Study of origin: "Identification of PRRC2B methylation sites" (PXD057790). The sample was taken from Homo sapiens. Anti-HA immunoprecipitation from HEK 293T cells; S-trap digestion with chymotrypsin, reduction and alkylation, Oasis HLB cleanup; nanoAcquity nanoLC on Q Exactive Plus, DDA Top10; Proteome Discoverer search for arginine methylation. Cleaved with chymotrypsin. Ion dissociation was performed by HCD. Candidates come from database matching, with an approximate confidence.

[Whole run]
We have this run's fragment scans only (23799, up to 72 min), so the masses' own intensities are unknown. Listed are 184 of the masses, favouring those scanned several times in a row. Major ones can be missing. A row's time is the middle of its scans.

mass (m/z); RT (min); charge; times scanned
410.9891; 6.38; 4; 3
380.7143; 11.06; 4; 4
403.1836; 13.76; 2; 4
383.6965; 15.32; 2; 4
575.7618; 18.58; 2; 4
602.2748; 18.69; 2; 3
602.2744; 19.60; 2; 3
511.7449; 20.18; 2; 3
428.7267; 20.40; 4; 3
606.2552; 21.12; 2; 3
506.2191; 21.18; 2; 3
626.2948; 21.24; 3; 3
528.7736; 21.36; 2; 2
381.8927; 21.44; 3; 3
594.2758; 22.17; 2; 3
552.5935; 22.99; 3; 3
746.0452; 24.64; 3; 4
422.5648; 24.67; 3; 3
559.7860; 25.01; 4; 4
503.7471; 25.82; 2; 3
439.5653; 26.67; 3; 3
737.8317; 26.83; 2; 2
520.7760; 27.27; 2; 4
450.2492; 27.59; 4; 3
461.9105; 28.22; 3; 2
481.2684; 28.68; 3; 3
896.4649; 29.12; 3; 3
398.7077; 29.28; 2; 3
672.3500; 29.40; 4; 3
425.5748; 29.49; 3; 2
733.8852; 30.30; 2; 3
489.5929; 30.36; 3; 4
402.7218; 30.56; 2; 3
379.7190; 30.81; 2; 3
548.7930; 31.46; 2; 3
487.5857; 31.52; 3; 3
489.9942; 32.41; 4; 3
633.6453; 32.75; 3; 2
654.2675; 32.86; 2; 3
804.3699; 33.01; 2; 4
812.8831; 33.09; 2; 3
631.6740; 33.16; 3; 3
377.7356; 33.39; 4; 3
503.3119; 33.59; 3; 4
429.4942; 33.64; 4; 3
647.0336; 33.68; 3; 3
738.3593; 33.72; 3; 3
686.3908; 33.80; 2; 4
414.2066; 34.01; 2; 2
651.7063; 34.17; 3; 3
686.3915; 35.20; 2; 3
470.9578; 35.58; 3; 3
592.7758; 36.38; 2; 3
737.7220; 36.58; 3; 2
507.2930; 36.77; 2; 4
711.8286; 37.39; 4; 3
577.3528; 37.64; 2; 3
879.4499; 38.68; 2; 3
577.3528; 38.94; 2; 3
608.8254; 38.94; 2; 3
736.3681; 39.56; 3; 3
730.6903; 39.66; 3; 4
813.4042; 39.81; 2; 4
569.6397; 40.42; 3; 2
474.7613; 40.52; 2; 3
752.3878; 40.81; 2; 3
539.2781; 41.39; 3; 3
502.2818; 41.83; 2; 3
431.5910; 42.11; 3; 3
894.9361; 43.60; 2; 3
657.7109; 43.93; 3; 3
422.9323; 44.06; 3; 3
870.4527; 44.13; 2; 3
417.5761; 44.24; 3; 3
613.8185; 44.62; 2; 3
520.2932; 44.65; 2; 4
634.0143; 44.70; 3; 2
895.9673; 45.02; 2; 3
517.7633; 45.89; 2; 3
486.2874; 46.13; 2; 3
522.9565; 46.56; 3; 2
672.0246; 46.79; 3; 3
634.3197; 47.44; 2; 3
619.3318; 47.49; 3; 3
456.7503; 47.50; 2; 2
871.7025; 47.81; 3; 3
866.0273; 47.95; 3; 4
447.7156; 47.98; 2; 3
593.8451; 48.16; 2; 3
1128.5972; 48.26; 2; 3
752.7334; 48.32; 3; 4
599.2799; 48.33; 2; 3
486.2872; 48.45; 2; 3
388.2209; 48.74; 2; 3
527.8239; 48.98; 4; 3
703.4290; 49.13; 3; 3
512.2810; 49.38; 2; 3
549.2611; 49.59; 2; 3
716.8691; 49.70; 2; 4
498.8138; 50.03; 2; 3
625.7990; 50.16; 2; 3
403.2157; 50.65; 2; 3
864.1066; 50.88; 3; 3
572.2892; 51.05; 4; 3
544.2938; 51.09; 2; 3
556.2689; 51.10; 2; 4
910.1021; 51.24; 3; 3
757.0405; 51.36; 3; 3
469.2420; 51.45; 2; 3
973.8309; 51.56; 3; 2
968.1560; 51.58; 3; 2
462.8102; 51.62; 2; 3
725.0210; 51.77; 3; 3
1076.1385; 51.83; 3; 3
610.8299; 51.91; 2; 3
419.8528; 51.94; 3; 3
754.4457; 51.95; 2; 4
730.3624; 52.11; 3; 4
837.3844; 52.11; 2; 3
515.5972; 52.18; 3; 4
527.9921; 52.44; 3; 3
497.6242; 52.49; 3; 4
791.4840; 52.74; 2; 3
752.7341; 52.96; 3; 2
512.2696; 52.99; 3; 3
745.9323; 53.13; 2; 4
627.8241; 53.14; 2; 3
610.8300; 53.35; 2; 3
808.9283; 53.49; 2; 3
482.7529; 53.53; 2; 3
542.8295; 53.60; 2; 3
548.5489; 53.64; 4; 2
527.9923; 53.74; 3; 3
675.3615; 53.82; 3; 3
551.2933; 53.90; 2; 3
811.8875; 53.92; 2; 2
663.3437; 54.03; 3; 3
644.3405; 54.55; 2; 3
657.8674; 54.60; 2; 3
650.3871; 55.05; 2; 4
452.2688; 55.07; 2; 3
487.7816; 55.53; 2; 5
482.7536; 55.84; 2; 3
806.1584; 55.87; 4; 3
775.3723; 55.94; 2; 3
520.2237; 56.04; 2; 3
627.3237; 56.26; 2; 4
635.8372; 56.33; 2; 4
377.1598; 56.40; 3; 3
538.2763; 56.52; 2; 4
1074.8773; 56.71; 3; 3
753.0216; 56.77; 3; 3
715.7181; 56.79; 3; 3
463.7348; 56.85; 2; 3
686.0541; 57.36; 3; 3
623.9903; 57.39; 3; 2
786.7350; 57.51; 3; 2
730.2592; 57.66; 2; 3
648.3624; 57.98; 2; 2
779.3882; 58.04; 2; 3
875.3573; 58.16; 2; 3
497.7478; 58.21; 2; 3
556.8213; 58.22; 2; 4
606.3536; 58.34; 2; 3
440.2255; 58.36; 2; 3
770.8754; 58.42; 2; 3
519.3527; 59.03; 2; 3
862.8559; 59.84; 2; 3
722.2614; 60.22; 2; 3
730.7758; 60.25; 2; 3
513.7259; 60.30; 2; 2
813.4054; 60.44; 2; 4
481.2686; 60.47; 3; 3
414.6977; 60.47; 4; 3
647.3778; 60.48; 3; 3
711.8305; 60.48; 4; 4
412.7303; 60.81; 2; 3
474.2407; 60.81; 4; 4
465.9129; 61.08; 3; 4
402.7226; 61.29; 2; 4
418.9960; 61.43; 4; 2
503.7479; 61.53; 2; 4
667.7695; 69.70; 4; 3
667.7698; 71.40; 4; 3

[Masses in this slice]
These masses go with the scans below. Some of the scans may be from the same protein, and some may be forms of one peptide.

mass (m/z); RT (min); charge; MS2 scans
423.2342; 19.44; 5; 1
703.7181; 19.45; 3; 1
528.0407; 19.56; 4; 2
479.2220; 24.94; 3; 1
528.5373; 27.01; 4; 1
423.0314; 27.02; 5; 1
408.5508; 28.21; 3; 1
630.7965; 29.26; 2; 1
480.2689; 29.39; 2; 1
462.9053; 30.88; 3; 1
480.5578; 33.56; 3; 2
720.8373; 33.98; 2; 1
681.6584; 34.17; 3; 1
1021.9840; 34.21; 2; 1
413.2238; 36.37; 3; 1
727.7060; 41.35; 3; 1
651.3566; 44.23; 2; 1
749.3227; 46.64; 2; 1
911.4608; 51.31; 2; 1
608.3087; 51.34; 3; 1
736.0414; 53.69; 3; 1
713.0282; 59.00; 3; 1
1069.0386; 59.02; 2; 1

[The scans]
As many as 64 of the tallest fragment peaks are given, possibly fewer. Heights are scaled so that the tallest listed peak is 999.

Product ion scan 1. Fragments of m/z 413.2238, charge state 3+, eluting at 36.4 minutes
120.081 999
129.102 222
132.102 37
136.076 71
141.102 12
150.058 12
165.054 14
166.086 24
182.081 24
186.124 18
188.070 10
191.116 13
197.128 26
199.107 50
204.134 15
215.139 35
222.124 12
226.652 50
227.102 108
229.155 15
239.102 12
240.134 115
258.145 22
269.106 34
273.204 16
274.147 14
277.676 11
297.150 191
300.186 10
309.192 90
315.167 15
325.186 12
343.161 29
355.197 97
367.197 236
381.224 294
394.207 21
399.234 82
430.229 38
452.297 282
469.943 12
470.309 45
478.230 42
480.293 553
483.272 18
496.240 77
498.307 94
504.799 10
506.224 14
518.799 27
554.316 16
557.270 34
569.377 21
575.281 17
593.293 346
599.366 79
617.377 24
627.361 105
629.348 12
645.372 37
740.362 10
Rank 1: EIRVFPEKGY (very high, 99%)
Protein: Nucleolysin TIAR (TIAL1, Q01085)
Fragment assignments: Imm-F = 120.081, Imm-Y = 136.076, y1 = 182.081, int(KG) = 186.124, b3-18^2 = 191.116, int(PE-28) = 199.107, a2 = 215.139, int(PE) = 227.102, y2 = 239.102, int(EK-18) = 240.134, int(EK) = 258.145, y5^2 = 297.150, int(EKG) = 315.167, int(PEK) = 355.197, y3 = 367.197, b3-18 = 381.224, b3 = 399.234, a4 = 470.309, y4-18 = 478.230, b4-18 = 480.293, y4 = 496.240, b4 = 498.307, y5-18 = 575.281, y5 = 593.293, a5 = 617.377, b5-18 = 627.361, b5 = 645.372, y6 = 740.362

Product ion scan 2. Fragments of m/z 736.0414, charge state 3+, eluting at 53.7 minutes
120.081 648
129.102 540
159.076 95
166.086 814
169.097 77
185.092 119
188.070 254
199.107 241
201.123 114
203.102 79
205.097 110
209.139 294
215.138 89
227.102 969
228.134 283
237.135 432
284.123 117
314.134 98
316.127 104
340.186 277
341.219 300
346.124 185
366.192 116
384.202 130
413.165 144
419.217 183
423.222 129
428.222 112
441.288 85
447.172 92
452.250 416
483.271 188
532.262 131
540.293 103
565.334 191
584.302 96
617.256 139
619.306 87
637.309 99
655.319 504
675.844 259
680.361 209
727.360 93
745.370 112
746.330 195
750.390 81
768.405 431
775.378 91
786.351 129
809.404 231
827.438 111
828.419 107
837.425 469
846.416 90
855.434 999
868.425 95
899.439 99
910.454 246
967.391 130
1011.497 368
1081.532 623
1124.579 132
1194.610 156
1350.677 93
Rank 1: HVFVGDLSPEITTEDIKSAF as its M+1 isotope (very high, 99%)
Protein: Nucleolysin TIAR (TIAL1, Q01085)
Fragment assignments: Imm-F = 120.081, int(SA) = 159.076, y1 = 166.086, int(SP) = 185.092, int(PE-28) = 199.107, int(LS) = 201.123, int(TT) = 203.102, a2 = 209.139, int(IT) = 215.138, int(PE) = 227.102, b2 = 237.135, int(SPE) = 314.134, int(PEI) = 340.186, int(TED) = 346.124, b3-18 = 366.192, b3 = 384.202, b8-18^2 = 419.217, b8^2 = 428.222, int(TTED) = 447.172, y4 = 452.250, b4 = 483.271, b10-18^2 = 532.262, b5 = 540.293, y5 = 565.334, b6-18 = 637.309, b6 = 655.319, y12^2 = 675.844, y6 = 680.361, b7-18 = 750.390, b7 = 768.405, y7 = 809.404, a8 = 827.438, b8-18 = 837.425, b8 = 855.434, b16-18^2 = 868.425, y8 = 910.454, y9 = 1011.497, b10 = 1081.532, y10 = 1124.579, b11 = 1194.610, y12 = 1350.677

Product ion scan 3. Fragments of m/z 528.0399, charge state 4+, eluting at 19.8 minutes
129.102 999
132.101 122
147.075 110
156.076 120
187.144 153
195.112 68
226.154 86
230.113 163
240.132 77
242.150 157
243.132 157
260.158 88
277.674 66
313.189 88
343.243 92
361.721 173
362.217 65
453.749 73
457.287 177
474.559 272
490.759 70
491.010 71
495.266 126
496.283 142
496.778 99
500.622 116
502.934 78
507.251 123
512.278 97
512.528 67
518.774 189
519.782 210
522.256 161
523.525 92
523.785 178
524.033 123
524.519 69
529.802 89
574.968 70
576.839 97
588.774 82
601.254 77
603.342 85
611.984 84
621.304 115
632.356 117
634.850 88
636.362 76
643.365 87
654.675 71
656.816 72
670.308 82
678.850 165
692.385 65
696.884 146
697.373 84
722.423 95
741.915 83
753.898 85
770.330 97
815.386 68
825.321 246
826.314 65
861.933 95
Rank 1: ATRKPPAPKSTQENNTKQL (high, 90%)
Protein: Nucleolysin TIAR (TIAL1, Q01085)
Fragment assignments: y1 = 132.101, y2-18 = 242.150, y2-17 = 243.132, y2 = 260.158, b5^2 = 277.674, b7^2 = 361.721, b4 = 457.287, b14^3 = 502.934, prec-18^4 = 523.525, prec-17^4 = 523.785, prec-17^4 isotope = 524.033, y5 = 603.342, b12^2 = 632.356, b13^2 = 696.884, b7 = 722.423, b14^2 = 753.898

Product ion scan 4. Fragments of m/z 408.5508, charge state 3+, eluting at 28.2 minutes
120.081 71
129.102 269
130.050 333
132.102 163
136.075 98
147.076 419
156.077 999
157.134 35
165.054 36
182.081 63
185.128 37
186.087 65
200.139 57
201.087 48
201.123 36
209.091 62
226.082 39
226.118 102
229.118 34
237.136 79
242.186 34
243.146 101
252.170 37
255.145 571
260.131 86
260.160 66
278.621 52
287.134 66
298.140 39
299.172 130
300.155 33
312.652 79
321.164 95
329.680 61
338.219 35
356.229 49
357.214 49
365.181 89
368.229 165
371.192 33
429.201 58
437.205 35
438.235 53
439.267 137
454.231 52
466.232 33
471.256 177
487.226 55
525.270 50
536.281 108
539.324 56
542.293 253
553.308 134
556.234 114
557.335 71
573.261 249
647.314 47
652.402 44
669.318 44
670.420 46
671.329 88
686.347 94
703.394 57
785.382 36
Rank 1: NKLDAENAIVH (very high, 99%)
Protein: Nucleolysin TIAR (TIAL1, Q01085)
Fragment assignments: y1 = 156.077, int(AI-28) = 157.134, int(AI) = 185.128, int(NA) = 186.087, int(AE) = 201.087, int(LD-28) = 201.123, b2-17 = 226.118, int(LD) = 229.118, y2-18 = 237.136, int(KL) = 242.186, b2 = 243.146, y2 = 255.145, int(NAI) = 299.172, int(LDA) = 300.155, b3-18 = 338.219, b3 = 356.229, int(KLD) = 357.214, y3 = 368.229, y4 = 439.267, b4-17 = 454.231, b4 = 471.256, b5-17 = 525.270, y5-17 = 536.281, b5 = 542.293, y5 = 553.308, b6 = 671.329, b7 = 785.382

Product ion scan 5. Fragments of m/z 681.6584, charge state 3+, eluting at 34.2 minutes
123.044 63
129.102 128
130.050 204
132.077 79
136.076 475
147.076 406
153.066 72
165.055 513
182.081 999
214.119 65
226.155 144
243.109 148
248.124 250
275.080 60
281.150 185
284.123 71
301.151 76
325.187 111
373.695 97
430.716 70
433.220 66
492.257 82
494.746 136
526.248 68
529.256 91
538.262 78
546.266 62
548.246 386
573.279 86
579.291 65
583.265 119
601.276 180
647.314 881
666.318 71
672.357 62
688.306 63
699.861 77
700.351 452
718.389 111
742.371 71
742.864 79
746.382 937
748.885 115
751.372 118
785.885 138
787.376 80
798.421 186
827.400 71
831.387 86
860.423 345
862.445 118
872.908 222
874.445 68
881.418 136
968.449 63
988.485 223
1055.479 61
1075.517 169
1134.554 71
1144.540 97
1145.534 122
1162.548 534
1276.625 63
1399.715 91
Rank 1: RFEDVVNQSSPKNC(cam)TVY (very high, 99%)
Protein: Nucleolysin TIAR (TIAL1, Q01085)
Fragment assignments: Imm-Y = 136.076, y1 = 182.081, int(VN) = 214.119, int(PK) = 226.155, int(NQ) = 243.109, int(NC(cam)) = 275.080, y2 = 281.150, b6^2 = 373.695, b7^2 = 430.716, b3 = 433.220, b8^2 = 494.746, b9-18^2 = 529.256, b9^2 = 538.262, b4 = 548.246, y10-18^2 = 583.265, int(PKNC(cam)T) = 601.276, b5 = 647.314, a6 = 718.389, b13-18^2 = 742.371, b13-17^2 = 742.864, b6 = 746.382, b13^2 = 751.372, b14^2 = 831.387, b7 = 860.423, b15-18^2 = 872.908, y7 = 881.418, y8 = 968.449, b8 = 988.485, y9 = 1055.479, b9 = 1075.517, a10 = 1134.554, b10-18 = 1144.540, b10-18 isotope = 1145.534, b10 = 1162.548

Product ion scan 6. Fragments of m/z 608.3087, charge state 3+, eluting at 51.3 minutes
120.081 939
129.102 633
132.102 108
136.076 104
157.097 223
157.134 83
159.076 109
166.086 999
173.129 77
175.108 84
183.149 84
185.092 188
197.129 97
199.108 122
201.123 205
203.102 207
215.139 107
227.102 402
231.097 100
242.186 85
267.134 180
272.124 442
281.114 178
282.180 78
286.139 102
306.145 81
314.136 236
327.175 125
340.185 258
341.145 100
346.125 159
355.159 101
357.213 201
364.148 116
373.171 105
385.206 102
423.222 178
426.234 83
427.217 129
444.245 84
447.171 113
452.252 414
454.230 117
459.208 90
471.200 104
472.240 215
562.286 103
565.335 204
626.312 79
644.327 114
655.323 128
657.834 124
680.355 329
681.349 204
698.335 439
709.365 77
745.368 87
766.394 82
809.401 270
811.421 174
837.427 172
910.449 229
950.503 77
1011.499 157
Rank 1: VGDLSPEITTEDIKSAF as its M+1 isotope (very high, 99%)
Protein: Nucleolysin TIAR (TIAL1, Q01085)
Fragment assignments: Imm-F = 120.081, a2 = 129.102, b2 = 157.097, int(SA) = 159.076, y1 = 166.086, int(LS-28) = 173.129, int(TT-28) = 175.108, int(SP) = 185.092, int(IT-18) = 197.129, int(PE-28) = 199.108, int(LS) = 201.123, int(TT) = 203.102, int(IT) = 215.139, int(PE) = 227.102, int(TE) = 231.097, int(IK) = 242.186, b3 = 272.124, int(GDL) = 286.139, y3-18 = 306.145, int(SPE) = 314.136, int(PEI) = 340.185, int(TED) = 346.125, a4 = 357.213, int(GDLS) = 373.171, b4 = 385.206, int(LSPE) = 427.217, a5 = 444.245, int(TTED) = 447.171, y4 = 452.252, b5-18 = 454.230, int(TEDI) = 459.208, b5 = 472.240, y5 = 565.335, y6 = 680.355, b7 = 698.335, y7 = 809.401, b8 = 811.421, y8 = 910.449, y9 = 1011.499

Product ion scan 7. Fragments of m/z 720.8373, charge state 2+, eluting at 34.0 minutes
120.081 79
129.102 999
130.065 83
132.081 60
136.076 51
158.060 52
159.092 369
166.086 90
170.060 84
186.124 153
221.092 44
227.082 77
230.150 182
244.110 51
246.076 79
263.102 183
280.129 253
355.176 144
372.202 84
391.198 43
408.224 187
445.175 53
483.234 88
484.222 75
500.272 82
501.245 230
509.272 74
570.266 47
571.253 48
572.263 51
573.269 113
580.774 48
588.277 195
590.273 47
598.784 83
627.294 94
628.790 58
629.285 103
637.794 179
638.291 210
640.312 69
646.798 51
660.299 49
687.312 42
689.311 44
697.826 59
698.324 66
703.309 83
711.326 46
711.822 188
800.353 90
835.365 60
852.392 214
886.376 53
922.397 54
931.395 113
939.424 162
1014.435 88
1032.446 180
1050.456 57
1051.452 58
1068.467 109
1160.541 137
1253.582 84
Rank 1: WGKESPDMTKNF as its M+1 isotope (very high, 99%)
Protein: Nucleolysin TIAR (TIAL1, Q01085)
Fragment assignments: Imm-F = 120.081, Imm-W = 159.092, y1 = 166.086, int(GK) = 186.124, int(TK) = 230.150, b2 = 244.110, y2-17 = 263.102, y2 = 280.129, b3-17 = 355.176, b3 = 372.202, y3-17 = 391.198, y3 = 408.224, int(PDMT) = 445.175, b4-18 = 483.234, b4-17 = 484.222, b4 = 501.245, y4 = 509.272, b5-18 = 570.266, b5-17 = 571.253, b10-17^2 = 572.263, int(PDMTK) = 573.269, b10^2 = 580.774, b5 = 588.277, y10-17^2 = 590.273, y10^2 = 598.784, y11^2 = 627.294, b11-18^2 = 628.790, b11-17^2 = 629.285, b11^2 = 637.794, b11^2 isotope = 638.291, y5 = 640.312, int(PDMTKN) = 687.312, prec-18^2 = 711.326, prec-17^2 = 711.822, b7 = 800.353, y7-17 = 835.365, y7 = 852.392, y8-17 = 922.397, b8 = 931.395, y8 = 939.424, b9-18 = 1014.435, b9 = 1032.446, y9-18 = 1050.456, y9-18 isotope = 1051.452, y9 = 1068.467, b10 = 1160.541, y11 = 1253.582

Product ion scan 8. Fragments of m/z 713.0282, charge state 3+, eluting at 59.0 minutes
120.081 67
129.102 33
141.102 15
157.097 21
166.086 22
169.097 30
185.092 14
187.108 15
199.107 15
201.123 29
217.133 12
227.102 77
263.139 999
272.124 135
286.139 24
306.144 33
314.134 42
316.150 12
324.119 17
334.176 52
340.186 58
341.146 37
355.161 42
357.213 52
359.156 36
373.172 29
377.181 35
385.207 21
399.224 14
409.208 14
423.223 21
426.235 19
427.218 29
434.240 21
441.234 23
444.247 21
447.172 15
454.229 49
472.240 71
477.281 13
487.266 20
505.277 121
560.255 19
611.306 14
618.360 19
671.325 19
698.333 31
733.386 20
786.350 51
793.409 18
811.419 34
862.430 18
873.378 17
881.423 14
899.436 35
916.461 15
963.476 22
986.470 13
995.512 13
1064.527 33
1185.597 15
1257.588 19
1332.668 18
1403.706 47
Rank 1: VGDLSPEITTEDIKSAFAPF (very high, 99%)
Protein: Nucleolysin TIAR (TIAL1, Q01085)
Fragment assignments: Imm-F = 120.081, a2 = 129.102, int(AP-28) = 141.102, b2 = 157.097, y1 = 166.086, int(AP) = 169.097, int(SP) = 185.092, int(PE-28) = 199.107, int(LS) = 201.123, int(PE) = 227.102, y2 = 263.139, b3 = 272.124, int(GDL) = 286.139, int(SAF) = 306.144, int(SPE) = 314.134, int(DLS) = 316.150, y3 = 334.176, int(PEI) = 340.186, a4 = 357.213, int(GDLS) = 373.172, int(SAFA) = 377.181, b4 = 385.207, int(LSPE) = 427.218, int(KSAF) = 434.240, int(PEIT) = 441.234, a5 = 444.247, int(TTED) = 447.172, b5-18 = 454.229, b5 = 472.240, int(PEITTE) = 671.325, b7 = 698.333, b8 = 811.419, y9 = 995.512, b12 = 1257.588

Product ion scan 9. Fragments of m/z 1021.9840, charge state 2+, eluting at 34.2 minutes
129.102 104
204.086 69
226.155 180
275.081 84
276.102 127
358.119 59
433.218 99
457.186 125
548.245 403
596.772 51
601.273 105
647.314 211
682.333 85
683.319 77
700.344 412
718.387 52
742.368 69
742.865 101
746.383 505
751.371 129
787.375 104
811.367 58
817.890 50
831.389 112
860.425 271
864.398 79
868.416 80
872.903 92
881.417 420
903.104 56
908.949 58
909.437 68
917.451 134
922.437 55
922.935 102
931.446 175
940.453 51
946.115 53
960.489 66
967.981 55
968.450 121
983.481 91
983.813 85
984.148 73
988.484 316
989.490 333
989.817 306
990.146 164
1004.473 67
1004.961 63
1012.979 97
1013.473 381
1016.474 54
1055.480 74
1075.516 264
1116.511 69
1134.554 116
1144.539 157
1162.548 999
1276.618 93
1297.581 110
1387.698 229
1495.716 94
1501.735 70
The same neutral mass as scan 5, in a different charge state and at about the same time. Shared peaks include scan 5's b8, b9, b10, b13^2, b14^2, y7, y8 and y9.
Rank 1: RFEDVVNQSSPKNC(cam)TVY (very high, 99%)
Protein: Nucleolysin TIAR (TIAL1, Q01085)
Fragment assignments: int(PK) = 226.155, int(NC(cam)) = 275.081, b3 = 433.218, b4 = 548.245, int(PKNC(cam)T) = 601.273, b5 = 647.314, int(PKNC(cam)TV) = 700.344, a6 = 718.387, b13-18^2 = 742.368, b13-17^2 = 742.865, b6 = 746.383, b13^2 = 751.371, b14^2 = 831.389, b7 = 860.425, y7-17 = 864.398, b15-18^2 = 872.903, y7 = 881.417, b16-18^2 = 922.437, b16-17^2 = 922.935, b16^2 = 931.446, a8 = 960.489, y8 = 968.450, b8 = 988.484, b8 isotope = 989.490, prec-18^2 = 1012.979, prec-17^2 = 1013.473, y9 = 1055.480, b9 = 1075.516, a10 = 1134.554, b10-18 = 1144.539, b10 = 1162.548, y11 = 1297.581, b12 = 1387.698, y13 = 1495.716, b13 = 1501.735

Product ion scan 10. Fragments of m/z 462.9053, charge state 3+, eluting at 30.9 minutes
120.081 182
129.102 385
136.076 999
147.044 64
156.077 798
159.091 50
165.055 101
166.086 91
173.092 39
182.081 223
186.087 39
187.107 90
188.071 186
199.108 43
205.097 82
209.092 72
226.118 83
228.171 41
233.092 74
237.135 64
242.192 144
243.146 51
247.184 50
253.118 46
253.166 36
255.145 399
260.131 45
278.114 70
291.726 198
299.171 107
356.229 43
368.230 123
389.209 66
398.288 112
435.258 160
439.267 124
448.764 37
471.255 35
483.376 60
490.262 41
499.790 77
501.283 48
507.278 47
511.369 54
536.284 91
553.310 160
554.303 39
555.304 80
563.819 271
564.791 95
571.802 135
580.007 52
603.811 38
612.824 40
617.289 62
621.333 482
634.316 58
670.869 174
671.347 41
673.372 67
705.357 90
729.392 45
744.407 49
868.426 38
Compared with scan 4, the neutral mass is about 163.06 Da heavier. Recurring here: scan 4's y1, y2, y3, y4 and y5. Shifted by that mass: scan 4's b4 to 634.316 (b5 here), b5 to 705.357 (b6 here).
Rank 1: YNKLDAENAIVH (very high, 99%)
Protein: Nucleolysin TIAR (TIAL1, Q01085)
Fragment assignments: Imm-Y = 136.076, y1 = 156.077, y2-18 = 237.135, y2 = 255.145, b2 = 278.114, int(NAI) = 299.171, int(NKL) = 356.229, y3 = 368.230, y4 = 439.267, int(NKLD) = 471.255, b4-18 = 501.283, y5-17 = 536.284, y5 = 553.310, y10^2 = 555.304, y11-17^2 = 603.811, b5-17 = 617.289, b5 = 634.316, b6 = 705.357, y8 = 868.426

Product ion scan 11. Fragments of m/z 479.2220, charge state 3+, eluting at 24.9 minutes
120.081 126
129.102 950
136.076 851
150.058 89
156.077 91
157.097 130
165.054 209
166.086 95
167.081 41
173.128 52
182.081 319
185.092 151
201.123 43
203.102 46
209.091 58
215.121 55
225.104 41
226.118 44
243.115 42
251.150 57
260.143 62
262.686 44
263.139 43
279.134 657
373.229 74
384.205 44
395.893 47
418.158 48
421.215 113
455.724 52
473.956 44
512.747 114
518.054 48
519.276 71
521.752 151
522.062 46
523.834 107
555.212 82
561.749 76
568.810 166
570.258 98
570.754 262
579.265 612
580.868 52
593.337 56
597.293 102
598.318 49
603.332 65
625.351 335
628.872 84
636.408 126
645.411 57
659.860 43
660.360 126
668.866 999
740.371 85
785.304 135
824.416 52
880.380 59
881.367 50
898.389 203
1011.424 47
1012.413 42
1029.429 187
Rank 1: KMITEHTSNDPY (very high, 99%)
Protein: Nucleolysin TIAR (TIAL1, Q01085)
Fragment assignments: Imm-Y = 136.076, y1 = 182.081, b2-17 = 243.115, b2 = 260.143, y2 = 279.134, b3 = 373.229, int(TSND) = 418.158, b7^2 = 421.215, b8-18^2 = 455.724, b9-18^2 = 512.747, b9^2 = 521.752, b10-18^2 = 570.258, b10-17^2 = 570.754, b10^2 = 579.265, b6 = 740.371

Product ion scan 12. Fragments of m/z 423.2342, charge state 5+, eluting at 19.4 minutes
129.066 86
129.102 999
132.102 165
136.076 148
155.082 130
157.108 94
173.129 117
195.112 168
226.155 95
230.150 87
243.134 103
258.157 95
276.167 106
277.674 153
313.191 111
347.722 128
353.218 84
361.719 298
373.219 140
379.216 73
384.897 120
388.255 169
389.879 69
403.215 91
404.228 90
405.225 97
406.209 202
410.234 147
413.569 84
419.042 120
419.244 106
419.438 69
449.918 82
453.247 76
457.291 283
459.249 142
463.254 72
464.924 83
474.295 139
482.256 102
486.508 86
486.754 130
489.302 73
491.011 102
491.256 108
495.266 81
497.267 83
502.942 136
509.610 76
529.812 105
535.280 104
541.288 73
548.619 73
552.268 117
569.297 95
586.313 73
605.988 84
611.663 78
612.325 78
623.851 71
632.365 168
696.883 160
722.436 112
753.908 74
Rank 1: ATRKPPAPKSTQENNTKQL as its M+3 isotope (moderate, 80%); or ATRKPPAPKSTQENN(deam)TKQL as its M+2 isotope (very low, 15%)
The extra dalton could be deamidation or an isotope peak.
Protein: Nucleolysin TIAR (TIAL1, Q01085)
Fragment assignments (first sequence): y1 = 132.102, b2-18 = 155.082, y2-17 = 243.134, b5^2 = 277.674, b7^2 = 361.719, y3 = 388.255, b4 = 457.291, b13^3 = 464.924, b9^2 = 474.295, y4 = 489.302, b14^3 = 502.942, y5-17 = 586.313, b12-17^2 = 623.851, b12^2 = 632.365, b13^2 = 696.883, b7 = 722.436, b14^2 = 753.908

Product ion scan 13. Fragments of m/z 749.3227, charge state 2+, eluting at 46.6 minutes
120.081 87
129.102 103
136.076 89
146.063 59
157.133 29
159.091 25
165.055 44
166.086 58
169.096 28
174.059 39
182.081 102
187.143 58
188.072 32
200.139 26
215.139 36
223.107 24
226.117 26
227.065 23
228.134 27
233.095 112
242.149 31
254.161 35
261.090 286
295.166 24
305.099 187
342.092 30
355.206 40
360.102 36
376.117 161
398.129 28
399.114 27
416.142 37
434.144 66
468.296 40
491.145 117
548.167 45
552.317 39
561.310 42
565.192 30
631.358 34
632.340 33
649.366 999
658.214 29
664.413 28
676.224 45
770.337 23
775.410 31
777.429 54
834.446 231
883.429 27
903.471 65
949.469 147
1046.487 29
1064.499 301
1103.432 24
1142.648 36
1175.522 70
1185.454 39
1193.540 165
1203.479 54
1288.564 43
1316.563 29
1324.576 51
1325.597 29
Rank 1: (ac)-MMEDDGQPRTLY (very high, 99%)
Protein: Nucleolysin TIAR (TIAL1, Q01085)
Fragment assignments: Imm-Y = 136.076, a1 = 146.063, b1 = 174.059, y1 = 182.081, int(TL-28) = 187.143, int(TL) = 215.139, int(QP) = 226.117, int(ME-28) = 233.095, int(PR) = 254.161, int(ME) = 261.090, y2 = 295.166, b2 = 305.099, int(EDD-18) = 342.092, int(EDD) = 360.102, int(MED) = 376.117, int(DDGQ) = 416.142, b3 = 434.144, int(PRTL) = 468.296, int(MEDD) = 491.145, y4 = 552.317, y5-18 = 631.358, y5-17 = 632.340, y5 = 649.366, y6 = 777.429, y7 = 834.446, y8 = 949.469, y9-18 = 1046.487, y9 = 1064.499, y10-18 = 1175.522, y10 = 1193.540, b10 = 1203.479, a11 = 1288.564, b11 = 1316.563, y11 = 1324.576

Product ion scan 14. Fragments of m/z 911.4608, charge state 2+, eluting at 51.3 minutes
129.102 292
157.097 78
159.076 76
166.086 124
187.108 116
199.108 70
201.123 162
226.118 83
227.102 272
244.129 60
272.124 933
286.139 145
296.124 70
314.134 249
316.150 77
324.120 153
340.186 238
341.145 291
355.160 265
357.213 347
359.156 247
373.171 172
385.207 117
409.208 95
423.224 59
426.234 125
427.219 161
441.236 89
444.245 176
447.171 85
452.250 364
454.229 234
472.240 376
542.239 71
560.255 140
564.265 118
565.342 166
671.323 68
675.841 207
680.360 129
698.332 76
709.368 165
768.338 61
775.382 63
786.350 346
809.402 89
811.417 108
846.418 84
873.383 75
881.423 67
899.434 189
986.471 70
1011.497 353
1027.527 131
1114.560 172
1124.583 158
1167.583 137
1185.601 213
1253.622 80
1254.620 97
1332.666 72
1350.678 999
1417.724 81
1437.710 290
Compared with scan 8, the neutral mass is about 315.16 Da lighter. Recurring here: that scan's b2, b3, b4, b5, b7, b8 and y1. Shifted by that mass: that scan's y9 to 680.360 (y6 here).
Rank 1: VGDLSPEITTEDIKSAF (very high, 99%)
Protein: Nucleolysin TIAR (TIAL1, Q01085)
Fragment assignments: a2 = 129.102, b2 = 157.097, int(SA) = 159.076, y1 = 166.086, int(PE-28) = 199.108, int(LS) = 201.123, int(PE) = 227.102, a3 = 244.129, b3 = 272.124, int(GDL) = 286.139, int(SPE-18) = 296.124, int(SPE) = 314.134, int(DLS) = 316.150, int(PEI) = 340.186, a4 = 357.213, int(GDLS) = 373.171, b4 = 385.207, int(LSPE) = 427.219, int(PEIT) = 441.236, a5 = 444.245, int(TTED) = 447.171, y4 = 452.250, b5-18 = 454.229, b5 = 472.240, int(PEITTE) = 671.323, y12^2 = 675.841, y6 = 680.360, b7 = 698.332, y7 = 809.402, b8 = 811.417, y9 = 1011.497, y10 = 1124.583, y11 = 1253.622, y11 isotope = 1254.620, y12-18 = 1332.666, y12 = 1350.678, y13 = 1437.710

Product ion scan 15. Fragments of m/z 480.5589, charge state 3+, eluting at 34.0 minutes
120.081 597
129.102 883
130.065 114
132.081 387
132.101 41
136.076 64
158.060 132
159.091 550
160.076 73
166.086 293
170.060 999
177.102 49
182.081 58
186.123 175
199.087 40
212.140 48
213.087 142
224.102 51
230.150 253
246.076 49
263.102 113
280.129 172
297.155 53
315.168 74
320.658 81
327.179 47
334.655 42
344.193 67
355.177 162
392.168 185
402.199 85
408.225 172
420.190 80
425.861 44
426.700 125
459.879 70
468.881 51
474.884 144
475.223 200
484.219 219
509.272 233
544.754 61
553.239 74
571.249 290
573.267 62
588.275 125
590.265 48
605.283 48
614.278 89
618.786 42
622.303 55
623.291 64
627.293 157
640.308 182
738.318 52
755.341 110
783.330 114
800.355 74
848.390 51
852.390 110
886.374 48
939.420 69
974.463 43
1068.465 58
Rank 1: WGKESPDMTKNF (very high, 99%)
Protein: Nucleolysin TIAR (TIAL1, Q01085)
Fragment assignments: Imm-F = 120.081, Imm-W = 159.091, y1 = 166.086, int(GK) = 186.123, int(TK-18) = 212.140, int(PD) = 213.087, int(TK) = 230.150, y2-17 = 263.102, y2 = 280.129, int(GKE-18) = 297.155, int(GKE) = 315.168, y5^2 = 320.658, b6-17^2 = 334.655, int(TKN) = 344.193, b3-17 = 355.177, b7-17^2 = 392.168, int(GKES) = 402.199, y3 = 408.225, y7^2 = 426.700, prec-17^3 = 474.884, prec-17^3 isotope = 475.223, b4-17 = 484.219, y4 = 509.272, b5-17 = 571.249, int(PDMTK) = 573.267, b5 = 588.275, y10-17^2 = 590.265, y11-17^2 = 618.786, y5-18 = 622.303, y5-17 = 623.291, y11^2 = 627.293, y5 = 640.308, y6-17 = 738.318, y6 = 755.341, b7-17 = 783.330, b7 = 800.355, y7 = 852.390, y8 = 939.420, y9 = 1068.465

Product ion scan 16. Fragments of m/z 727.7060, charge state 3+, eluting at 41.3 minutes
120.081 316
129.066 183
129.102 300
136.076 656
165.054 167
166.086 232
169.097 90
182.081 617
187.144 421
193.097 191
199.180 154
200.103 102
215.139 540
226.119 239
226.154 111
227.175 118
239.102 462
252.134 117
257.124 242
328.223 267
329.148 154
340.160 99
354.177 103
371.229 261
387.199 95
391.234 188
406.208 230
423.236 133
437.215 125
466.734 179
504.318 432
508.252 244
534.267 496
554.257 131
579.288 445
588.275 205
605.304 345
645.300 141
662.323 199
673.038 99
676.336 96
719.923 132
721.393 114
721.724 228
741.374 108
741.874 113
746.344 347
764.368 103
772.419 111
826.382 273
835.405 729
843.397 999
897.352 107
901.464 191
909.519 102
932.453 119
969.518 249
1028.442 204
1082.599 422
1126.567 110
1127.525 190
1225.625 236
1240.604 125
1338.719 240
Rank 1: GAQPPQGQAPPPVIPPPNQAGY (very high, 99%)
Protein: Nucleolysin TIAR (TIAL1, Q01085)
Fragment assignments: b2 = 129.066, Imm-Y = 136.076, y1 = 182.081, y2 = 239.102, b3 = 257.124, int(PNQ) = 340.160, b4 = 354.177, int(PPPV) = 391.234, int(PPPN) = 406.208, int(PPNQ) = 437.215, int(PPPVI) = 504.318, int(PPQGQ) = 508.252, int(PPPNQ) = 534.267, b6 = 579.288, int(PPPNQA) = 605.304, y7 = 746.344, b8 = 764.368, b9 = 835.405, y8 = 843.397, b10 = 932.453, b12 = 1126.567, b13 = 1225.625, b14 = 1338.719

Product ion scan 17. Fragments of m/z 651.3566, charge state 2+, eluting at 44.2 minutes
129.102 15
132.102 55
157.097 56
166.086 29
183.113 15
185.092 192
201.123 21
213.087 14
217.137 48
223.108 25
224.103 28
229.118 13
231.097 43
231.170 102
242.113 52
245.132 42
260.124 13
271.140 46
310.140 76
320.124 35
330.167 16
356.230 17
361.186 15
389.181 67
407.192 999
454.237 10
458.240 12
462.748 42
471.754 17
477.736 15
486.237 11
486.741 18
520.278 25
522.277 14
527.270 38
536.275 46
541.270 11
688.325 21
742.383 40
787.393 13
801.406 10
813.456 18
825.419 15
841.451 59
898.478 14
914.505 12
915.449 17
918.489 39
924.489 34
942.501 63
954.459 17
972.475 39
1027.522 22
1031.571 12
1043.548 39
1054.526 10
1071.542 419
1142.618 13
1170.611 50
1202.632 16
Rank 1: VGNLSRDVTEVL (very high, 99%)
Protein: Nucleolysin TIAR (TIAL1, Q01085)
Fragment assignments: a2 = 129.102, y1 = 132.102, b2 = 157.097, y2 = 231.170, b3 = 271.140, int(VTE) = 330.167, b9-18^2 = 462.748, b9^2 = 471.754, b10-18^2 = 527.270, b10^2 = 536.275, b7 = 742.383, a8 = 813.456, b8 = 841.451, a9 = 914.505, y8 = 918.489, b9-18 = 924.489, b9 = 942.501, y9 = 1031.571, a10 = 1043.548, b10-17 = 1054.526, b10 = 1071.542, a11 = 1142.618, b11 = 1170.611, y11 = 1202.632

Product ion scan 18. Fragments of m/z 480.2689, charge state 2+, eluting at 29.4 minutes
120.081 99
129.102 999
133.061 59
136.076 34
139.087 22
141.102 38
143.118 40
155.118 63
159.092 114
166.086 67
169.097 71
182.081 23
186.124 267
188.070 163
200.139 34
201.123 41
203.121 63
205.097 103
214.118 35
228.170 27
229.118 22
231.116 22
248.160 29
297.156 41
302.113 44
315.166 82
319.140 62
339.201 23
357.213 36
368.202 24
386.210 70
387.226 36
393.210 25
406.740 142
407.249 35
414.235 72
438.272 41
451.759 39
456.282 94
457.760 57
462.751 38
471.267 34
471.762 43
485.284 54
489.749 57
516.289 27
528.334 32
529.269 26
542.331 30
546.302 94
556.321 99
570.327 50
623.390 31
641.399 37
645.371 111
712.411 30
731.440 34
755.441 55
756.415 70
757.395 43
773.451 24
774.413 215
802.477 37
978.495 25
Rank 1: GKEVKVNW (very high, 99%)
Protein: Nucleolysin TIAR (TIAL1, Q01085) (or a close relative)
Fragment assignments: Imm-W = 159.092, b2-17 = 169.097, b2 = 186.124, y1 = 205.097, b3-18 = 297.156, y2-17 = 302.113, b3 = 315.166, y2 = 319.140, int(KEV-18) = 339.201, int(KEV) = 357.213, b4 = 414.235, y7^2 = 451.759, int(EVKV) = 456.282, prec-18^2 = 471.267, b5 = 542.331, y4 = 546.302, b6-18 = 623.390, b6 = 641.399, y5 = 645.371, b7 = 755.441, y6-17 = 757.395, y6 = 774.413

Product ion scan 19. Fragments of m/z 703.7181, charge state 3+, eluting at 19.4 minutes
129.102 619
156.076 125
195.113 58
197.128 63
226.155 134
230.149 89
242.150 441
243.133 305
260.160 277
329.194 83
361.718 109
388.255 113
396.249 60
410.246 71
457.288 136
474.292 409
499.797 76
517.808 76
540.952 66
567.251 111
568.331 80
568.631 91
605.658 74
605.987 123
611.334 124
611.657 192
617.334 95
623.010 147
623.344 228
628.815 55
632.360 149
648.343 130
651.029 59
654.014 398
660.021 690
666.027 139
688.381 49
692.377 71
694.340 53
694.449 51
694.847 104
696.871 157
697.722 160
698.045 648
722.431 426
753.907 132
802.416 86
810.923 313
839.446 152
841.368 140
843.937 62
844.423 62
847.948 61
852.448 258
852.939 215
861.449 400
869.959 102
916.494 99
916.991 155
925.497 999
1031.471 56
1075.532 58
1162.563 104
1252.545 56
The same neutral mass as scan 3, at another charge and at about the same time. Shared peaks include scan 3's b4, b7, b7^2, b12^2, b14^2 and y2.
Rank 1: ATRKPPAPKSTQENNTKQL (very high, 99%)
Protein: Nucleolysin TIAR (TIAL1, Q01085)
Fragment assignments: int(PP) = 195.113, int(KP) = 226.155, int(TK) = 230.149, y2-18 = 242.150, y2-17 = 243.133, y2 = 260.160, b3 = 329.194, b7^2 = 361.718, y3 = 388.255, b8^2 = 410.246, b4 = 457.288, b9^2 = 474.292, b10^2 = 517.808, b11^2 = 568.331, b12^2 = 632.360, prec-18^3 = 697.722, prec-17^3 = 698.045, b7 = 722.431, b14^2 = 753.907, b15-17^2 = 802.416, b15^2 = 810.923, b16-18^2 = 852.448, b16-17^2 = 852.939, b16^2 = 861.449, b17-18^2 = 916.494, b17-17^2 = 916.991, b17^2 = 925.497, y9 = 1075.532, y10 = 1162.563

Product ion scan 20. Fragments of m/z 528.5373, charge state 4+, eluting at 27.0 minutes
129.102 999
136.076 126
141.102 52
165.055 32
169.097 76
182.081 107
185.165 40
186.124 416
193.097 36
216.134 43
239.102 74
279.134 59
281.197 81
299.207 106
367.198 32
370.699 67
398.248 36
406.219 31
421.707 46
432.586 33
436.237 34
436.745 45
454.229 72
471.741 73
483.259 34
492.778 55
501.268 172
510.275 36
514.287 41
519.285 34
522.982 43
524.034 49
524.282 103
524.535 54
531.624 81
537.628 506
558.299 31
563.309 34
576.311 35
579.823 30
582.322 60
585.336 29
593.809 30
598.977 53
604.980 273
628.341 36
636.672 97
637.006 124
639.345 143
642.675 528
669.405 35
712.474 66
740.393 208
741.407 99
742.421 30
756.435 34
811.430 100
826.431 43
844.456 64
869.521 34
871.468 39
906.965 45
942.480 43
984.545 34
Rank 1: GKISDARVVKDMATGKSKGY (very high, 99%)
Protein: Nucleolysin TIAR (TIAL1, Q01085)
Fragment assignments: Imm-Y = 136.076, b3-18^2 = 141.102, b2-17 = 169.097, y1 = 182.081, b2 = 186.124, int(KS) = 216.134, y2 = 239.102, b3-18 = 281.197, b3 = 299.207, y3 = 367.198, y7^2 = 370.699, y8^2 = 406.219, y4 = 454.229, y9^2 = 471.741, b5-18 = 483.259, b5 = 501.268, prec-18^4 = 524.034, prec-17^4 = 524.282, prec-17^4 isotope = 524.535, y15^3 = 537.628, y5 = 582.322, b11^2 = 585.336, y17^3 = 604.980, y6 = 639.345, y18^3 = 642.675, y7 = 740.393, y8 = 811.430, y17^2 = 906.965

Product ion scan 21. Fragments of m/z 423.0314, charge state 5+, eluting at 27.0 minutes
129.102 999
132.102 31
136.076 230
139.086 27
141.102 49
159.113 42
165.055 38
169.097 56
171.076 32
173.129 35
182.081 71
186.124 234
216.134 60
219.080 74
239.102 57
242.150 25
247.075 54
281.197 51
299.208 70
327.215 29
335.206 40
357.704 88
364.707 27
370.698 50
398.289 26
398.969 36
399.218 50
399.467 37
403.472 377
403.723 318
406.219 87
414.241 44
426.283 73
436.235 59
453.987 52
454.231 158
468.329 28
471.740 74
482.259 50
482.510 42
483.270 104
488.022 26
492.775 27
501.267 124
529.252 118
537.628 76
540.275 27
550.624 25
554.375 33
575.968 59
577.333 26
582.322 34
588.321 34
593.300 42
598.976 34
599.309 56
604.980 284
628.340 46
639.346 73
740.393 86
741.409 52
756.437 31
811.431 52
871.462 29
The same neutral mass as scan 20, at another charge and at about the same time. Recurring here: scan 20's y6, y7, y7^2, y8, y8^2, y9^2, y15^3 and y17^3.
Rank 1: GKISDARVVKDMATGKSKGY (very high, 99%)
Protein: Nucleolysin TIAR (TIAL1, Q01085)
Fragment assignments: Imm-Y = 136.076, b3-18^2 = 141.102, b2-17 = 169.097, y1 = 182.081, b2 = 186.124, int(KS) = 216.134, int(DM-28) = 219.080, y2 = 239.102, int(DM) = 247.075, b3-18 = 281.197, b3 = 299.208, int(ARV) = 327.215, b7^2 = 364.707, y7^2 = 370.698, y8^2 = 406.219, b8^2 = 414.241, int(ARVV) = 426.283, y4 = 454.231, y9^2 = 471.740, b5 = 501.267, y10^2 = 529.252, y15^3 = 537.628, y16^3 = 575.968, y5 = 582.322, y11^2 = 593.300, y17^3 = 604.980, y6 = 639.346, y7 = 740.393, y8 = 811.431

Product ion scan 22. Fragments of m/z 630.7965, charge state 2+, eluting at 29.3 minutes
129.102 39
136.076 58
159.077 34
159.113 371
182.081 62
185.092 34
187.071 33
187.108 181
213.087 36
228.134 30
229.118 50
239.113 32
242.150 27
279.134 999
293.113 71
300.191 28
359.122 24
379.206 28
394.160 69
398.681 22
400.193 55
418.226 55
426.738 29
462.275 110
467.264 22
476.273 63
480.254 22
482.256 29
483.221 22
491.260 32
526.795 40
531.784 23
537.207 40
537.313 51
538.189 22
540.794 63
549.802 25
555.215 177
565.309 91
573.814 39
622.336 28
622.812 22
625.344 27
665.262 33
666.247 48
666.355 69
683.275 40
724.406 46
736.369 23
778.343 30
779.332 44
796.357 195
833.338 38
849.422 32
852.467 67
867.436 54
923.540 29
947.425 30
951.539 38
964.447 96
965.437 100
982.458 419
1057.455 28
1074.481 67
Rank 1: SVLQHTSNDPY (very high, 99%)
Protein: a variant or close relative of Nucleolysin TIAR (TIAL1, Q01085)
Fragment assignments: Imm-Y = 136.076, a2 = 159.113, y1 = 182.081, int(DP-28) = 185.092, b2 = 187.108, int(DP) = 213.087, int(HT) = 239.113, int(LQ) = 242.150, y2 = 279.134, b3 = 300.191, int(LQH) = 379.206, y3 = 394.160, int(LQHT) = 480.254, b9-17^2 = 483.221, a5 = 537.313, b5 = 565.309, b6 = 666.355, y7 = 833.338, b8-18 = 849.422, b8 = 867.436, b9-18 = 964.447, b9-17 = 965.437, b9 = 982.458, y9-17 = 1057.455, y9 = 1074.481

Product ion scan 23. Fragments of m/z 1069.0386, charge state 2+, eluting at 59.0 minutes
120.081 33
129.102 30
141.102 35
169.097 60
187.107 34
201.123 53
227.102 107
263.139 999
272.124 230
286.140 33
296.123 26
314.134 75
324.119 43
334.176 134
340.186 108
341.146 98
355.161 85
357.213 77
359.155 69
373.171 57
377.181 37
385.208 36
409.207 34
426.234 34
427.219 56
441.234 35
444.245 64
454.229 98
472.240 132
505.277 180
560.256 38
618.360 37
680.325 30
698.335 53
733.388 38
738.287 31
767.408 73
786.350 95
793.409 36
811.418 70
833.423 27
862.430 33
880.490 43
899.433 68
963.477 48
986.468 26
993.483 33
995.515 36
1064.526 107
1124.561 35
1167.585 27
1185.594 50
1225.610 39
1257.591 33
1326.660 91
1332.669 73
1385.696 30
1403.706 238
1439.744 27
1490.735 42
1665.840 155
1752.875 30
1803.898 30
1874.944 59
The same neutral mass as scan 8, at another charge and at about the same time. Shared peaks include scan 8's b4, b5, b7, b8, b12, y2, y3 and y9.
Rank 1: VGDLSPEITTEDIKSAFAPF (very high, 99%)
Protein: Nucleolysin TIAR (TIAL1, Q01085)
Fragment assignments: Imm-F = 120.081, a2 = 129.102, int(AP-28) = 141.102, int(AP) = 169.097, int(LS) = 201.123, int(PE) = 227.102, y2 = 263.139, b3 = 272.124, int(GDL) = 286.140, int(SPE-18) = 296.123, int(SPE) = 314.134, y3 = 334.176, int(PEI) = 340.186, a4 = 357.213, int(GDLS) = 373.171, int(SAFA) = 377.181, b4 = 385.208, int(LSPE) = 427.219, int(PEIT) = 441.234, a5 = 444.245, b5-18 = 454.229, b5 = 472.240, b7-18 = 680.325, b7 = 698.335, y7 = 767.408, b15^2 = 793.409, b8 = 811.418, y15^2 = 833.423, y8 = 880.490, y9 = 995.515, y10 = 1124.561, y11 = 1225.610, b12 = 1257.591, y12 = 1326.660, y13 = 1439.744, y15 = 1665.840, y16 = 1752.875, b17 = 1803.898, b18 = 1874.944

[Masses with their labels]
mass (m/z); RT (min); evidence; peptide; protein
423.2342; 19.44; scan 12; ATRKPPAPKSTQENNTKQL as its M+3 isotope (uncertain); TIAL1
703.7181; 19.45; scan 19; ATRKPPAPKSTQENNTKQL; TIAL1
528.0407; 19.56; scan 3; ATRKPPAPKSTQENNTKQL; TIAL1
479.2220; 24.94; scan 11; KMITEHTSNDPY; TIAL1
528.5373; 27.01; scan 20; GKISDARVVKDMATGKSKGY; TIAL1
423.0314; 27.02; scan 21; GKISDARVVKDMATGKSKGY; TIAL1
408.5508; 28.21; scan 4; NKLDAENAIVH; TIAL1
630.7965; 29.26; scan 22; SVLQHTSNDPY; a variant or close relative of TIAL1
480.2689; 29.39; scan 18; GKEVKVNW; TIAL1 (or a close relative)
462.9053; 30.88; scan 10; YNKLDAENAIVH; TIAL1
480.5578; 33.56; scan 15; WGKESPDMTKNF; TIAL1
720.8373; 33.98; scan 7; WGKESPDMTKNF as its M+1 isotope; TIAL1
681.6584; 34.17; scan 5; RFEDVVNQSSPKNC(cam)TVY; TIAL1
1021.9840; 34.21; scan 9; RFEDVVNQSSPKNC(cam)TVY; TIAL1
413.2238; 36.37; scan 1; EIRVFPEKGY; TIAL1
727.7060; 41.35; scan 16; GAQPPQGQAPPPVIPPPNQAGY; TIAL1
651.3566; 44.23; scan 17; VGNLSRDVTEVL; TIAL1
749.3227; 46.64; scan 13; (ac)-MMEDDGQPRTLY; TIAL1
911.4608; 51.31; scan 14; VGDLSPEITTEDIKSAF; TIAL1
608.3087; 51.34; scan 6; VGDLSPEITTEDIKSAF as its M+1 isotope; TIAL1
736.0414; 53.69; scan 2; HVFVGDLSPEITTEDIKSAF as its M+1 isotope; TIAL1
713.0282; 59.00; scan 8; VGDLSPEITTEDIKSAFAPF; TIAL1
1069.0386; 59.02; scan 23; VGDLSPEITTEDIKSAFAPF; TIAL1

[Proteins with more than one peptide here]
- Scans 1, 2, 3, 4, 5, 6, 7, 8, 9, 10, 11, 12, 13, 14, 15, 16, 17, 18, 19, 20, 21, 22 and 23: 16 peptides of Nucleolysin TIAR (TIAL1, Q01085) or of its close relatives.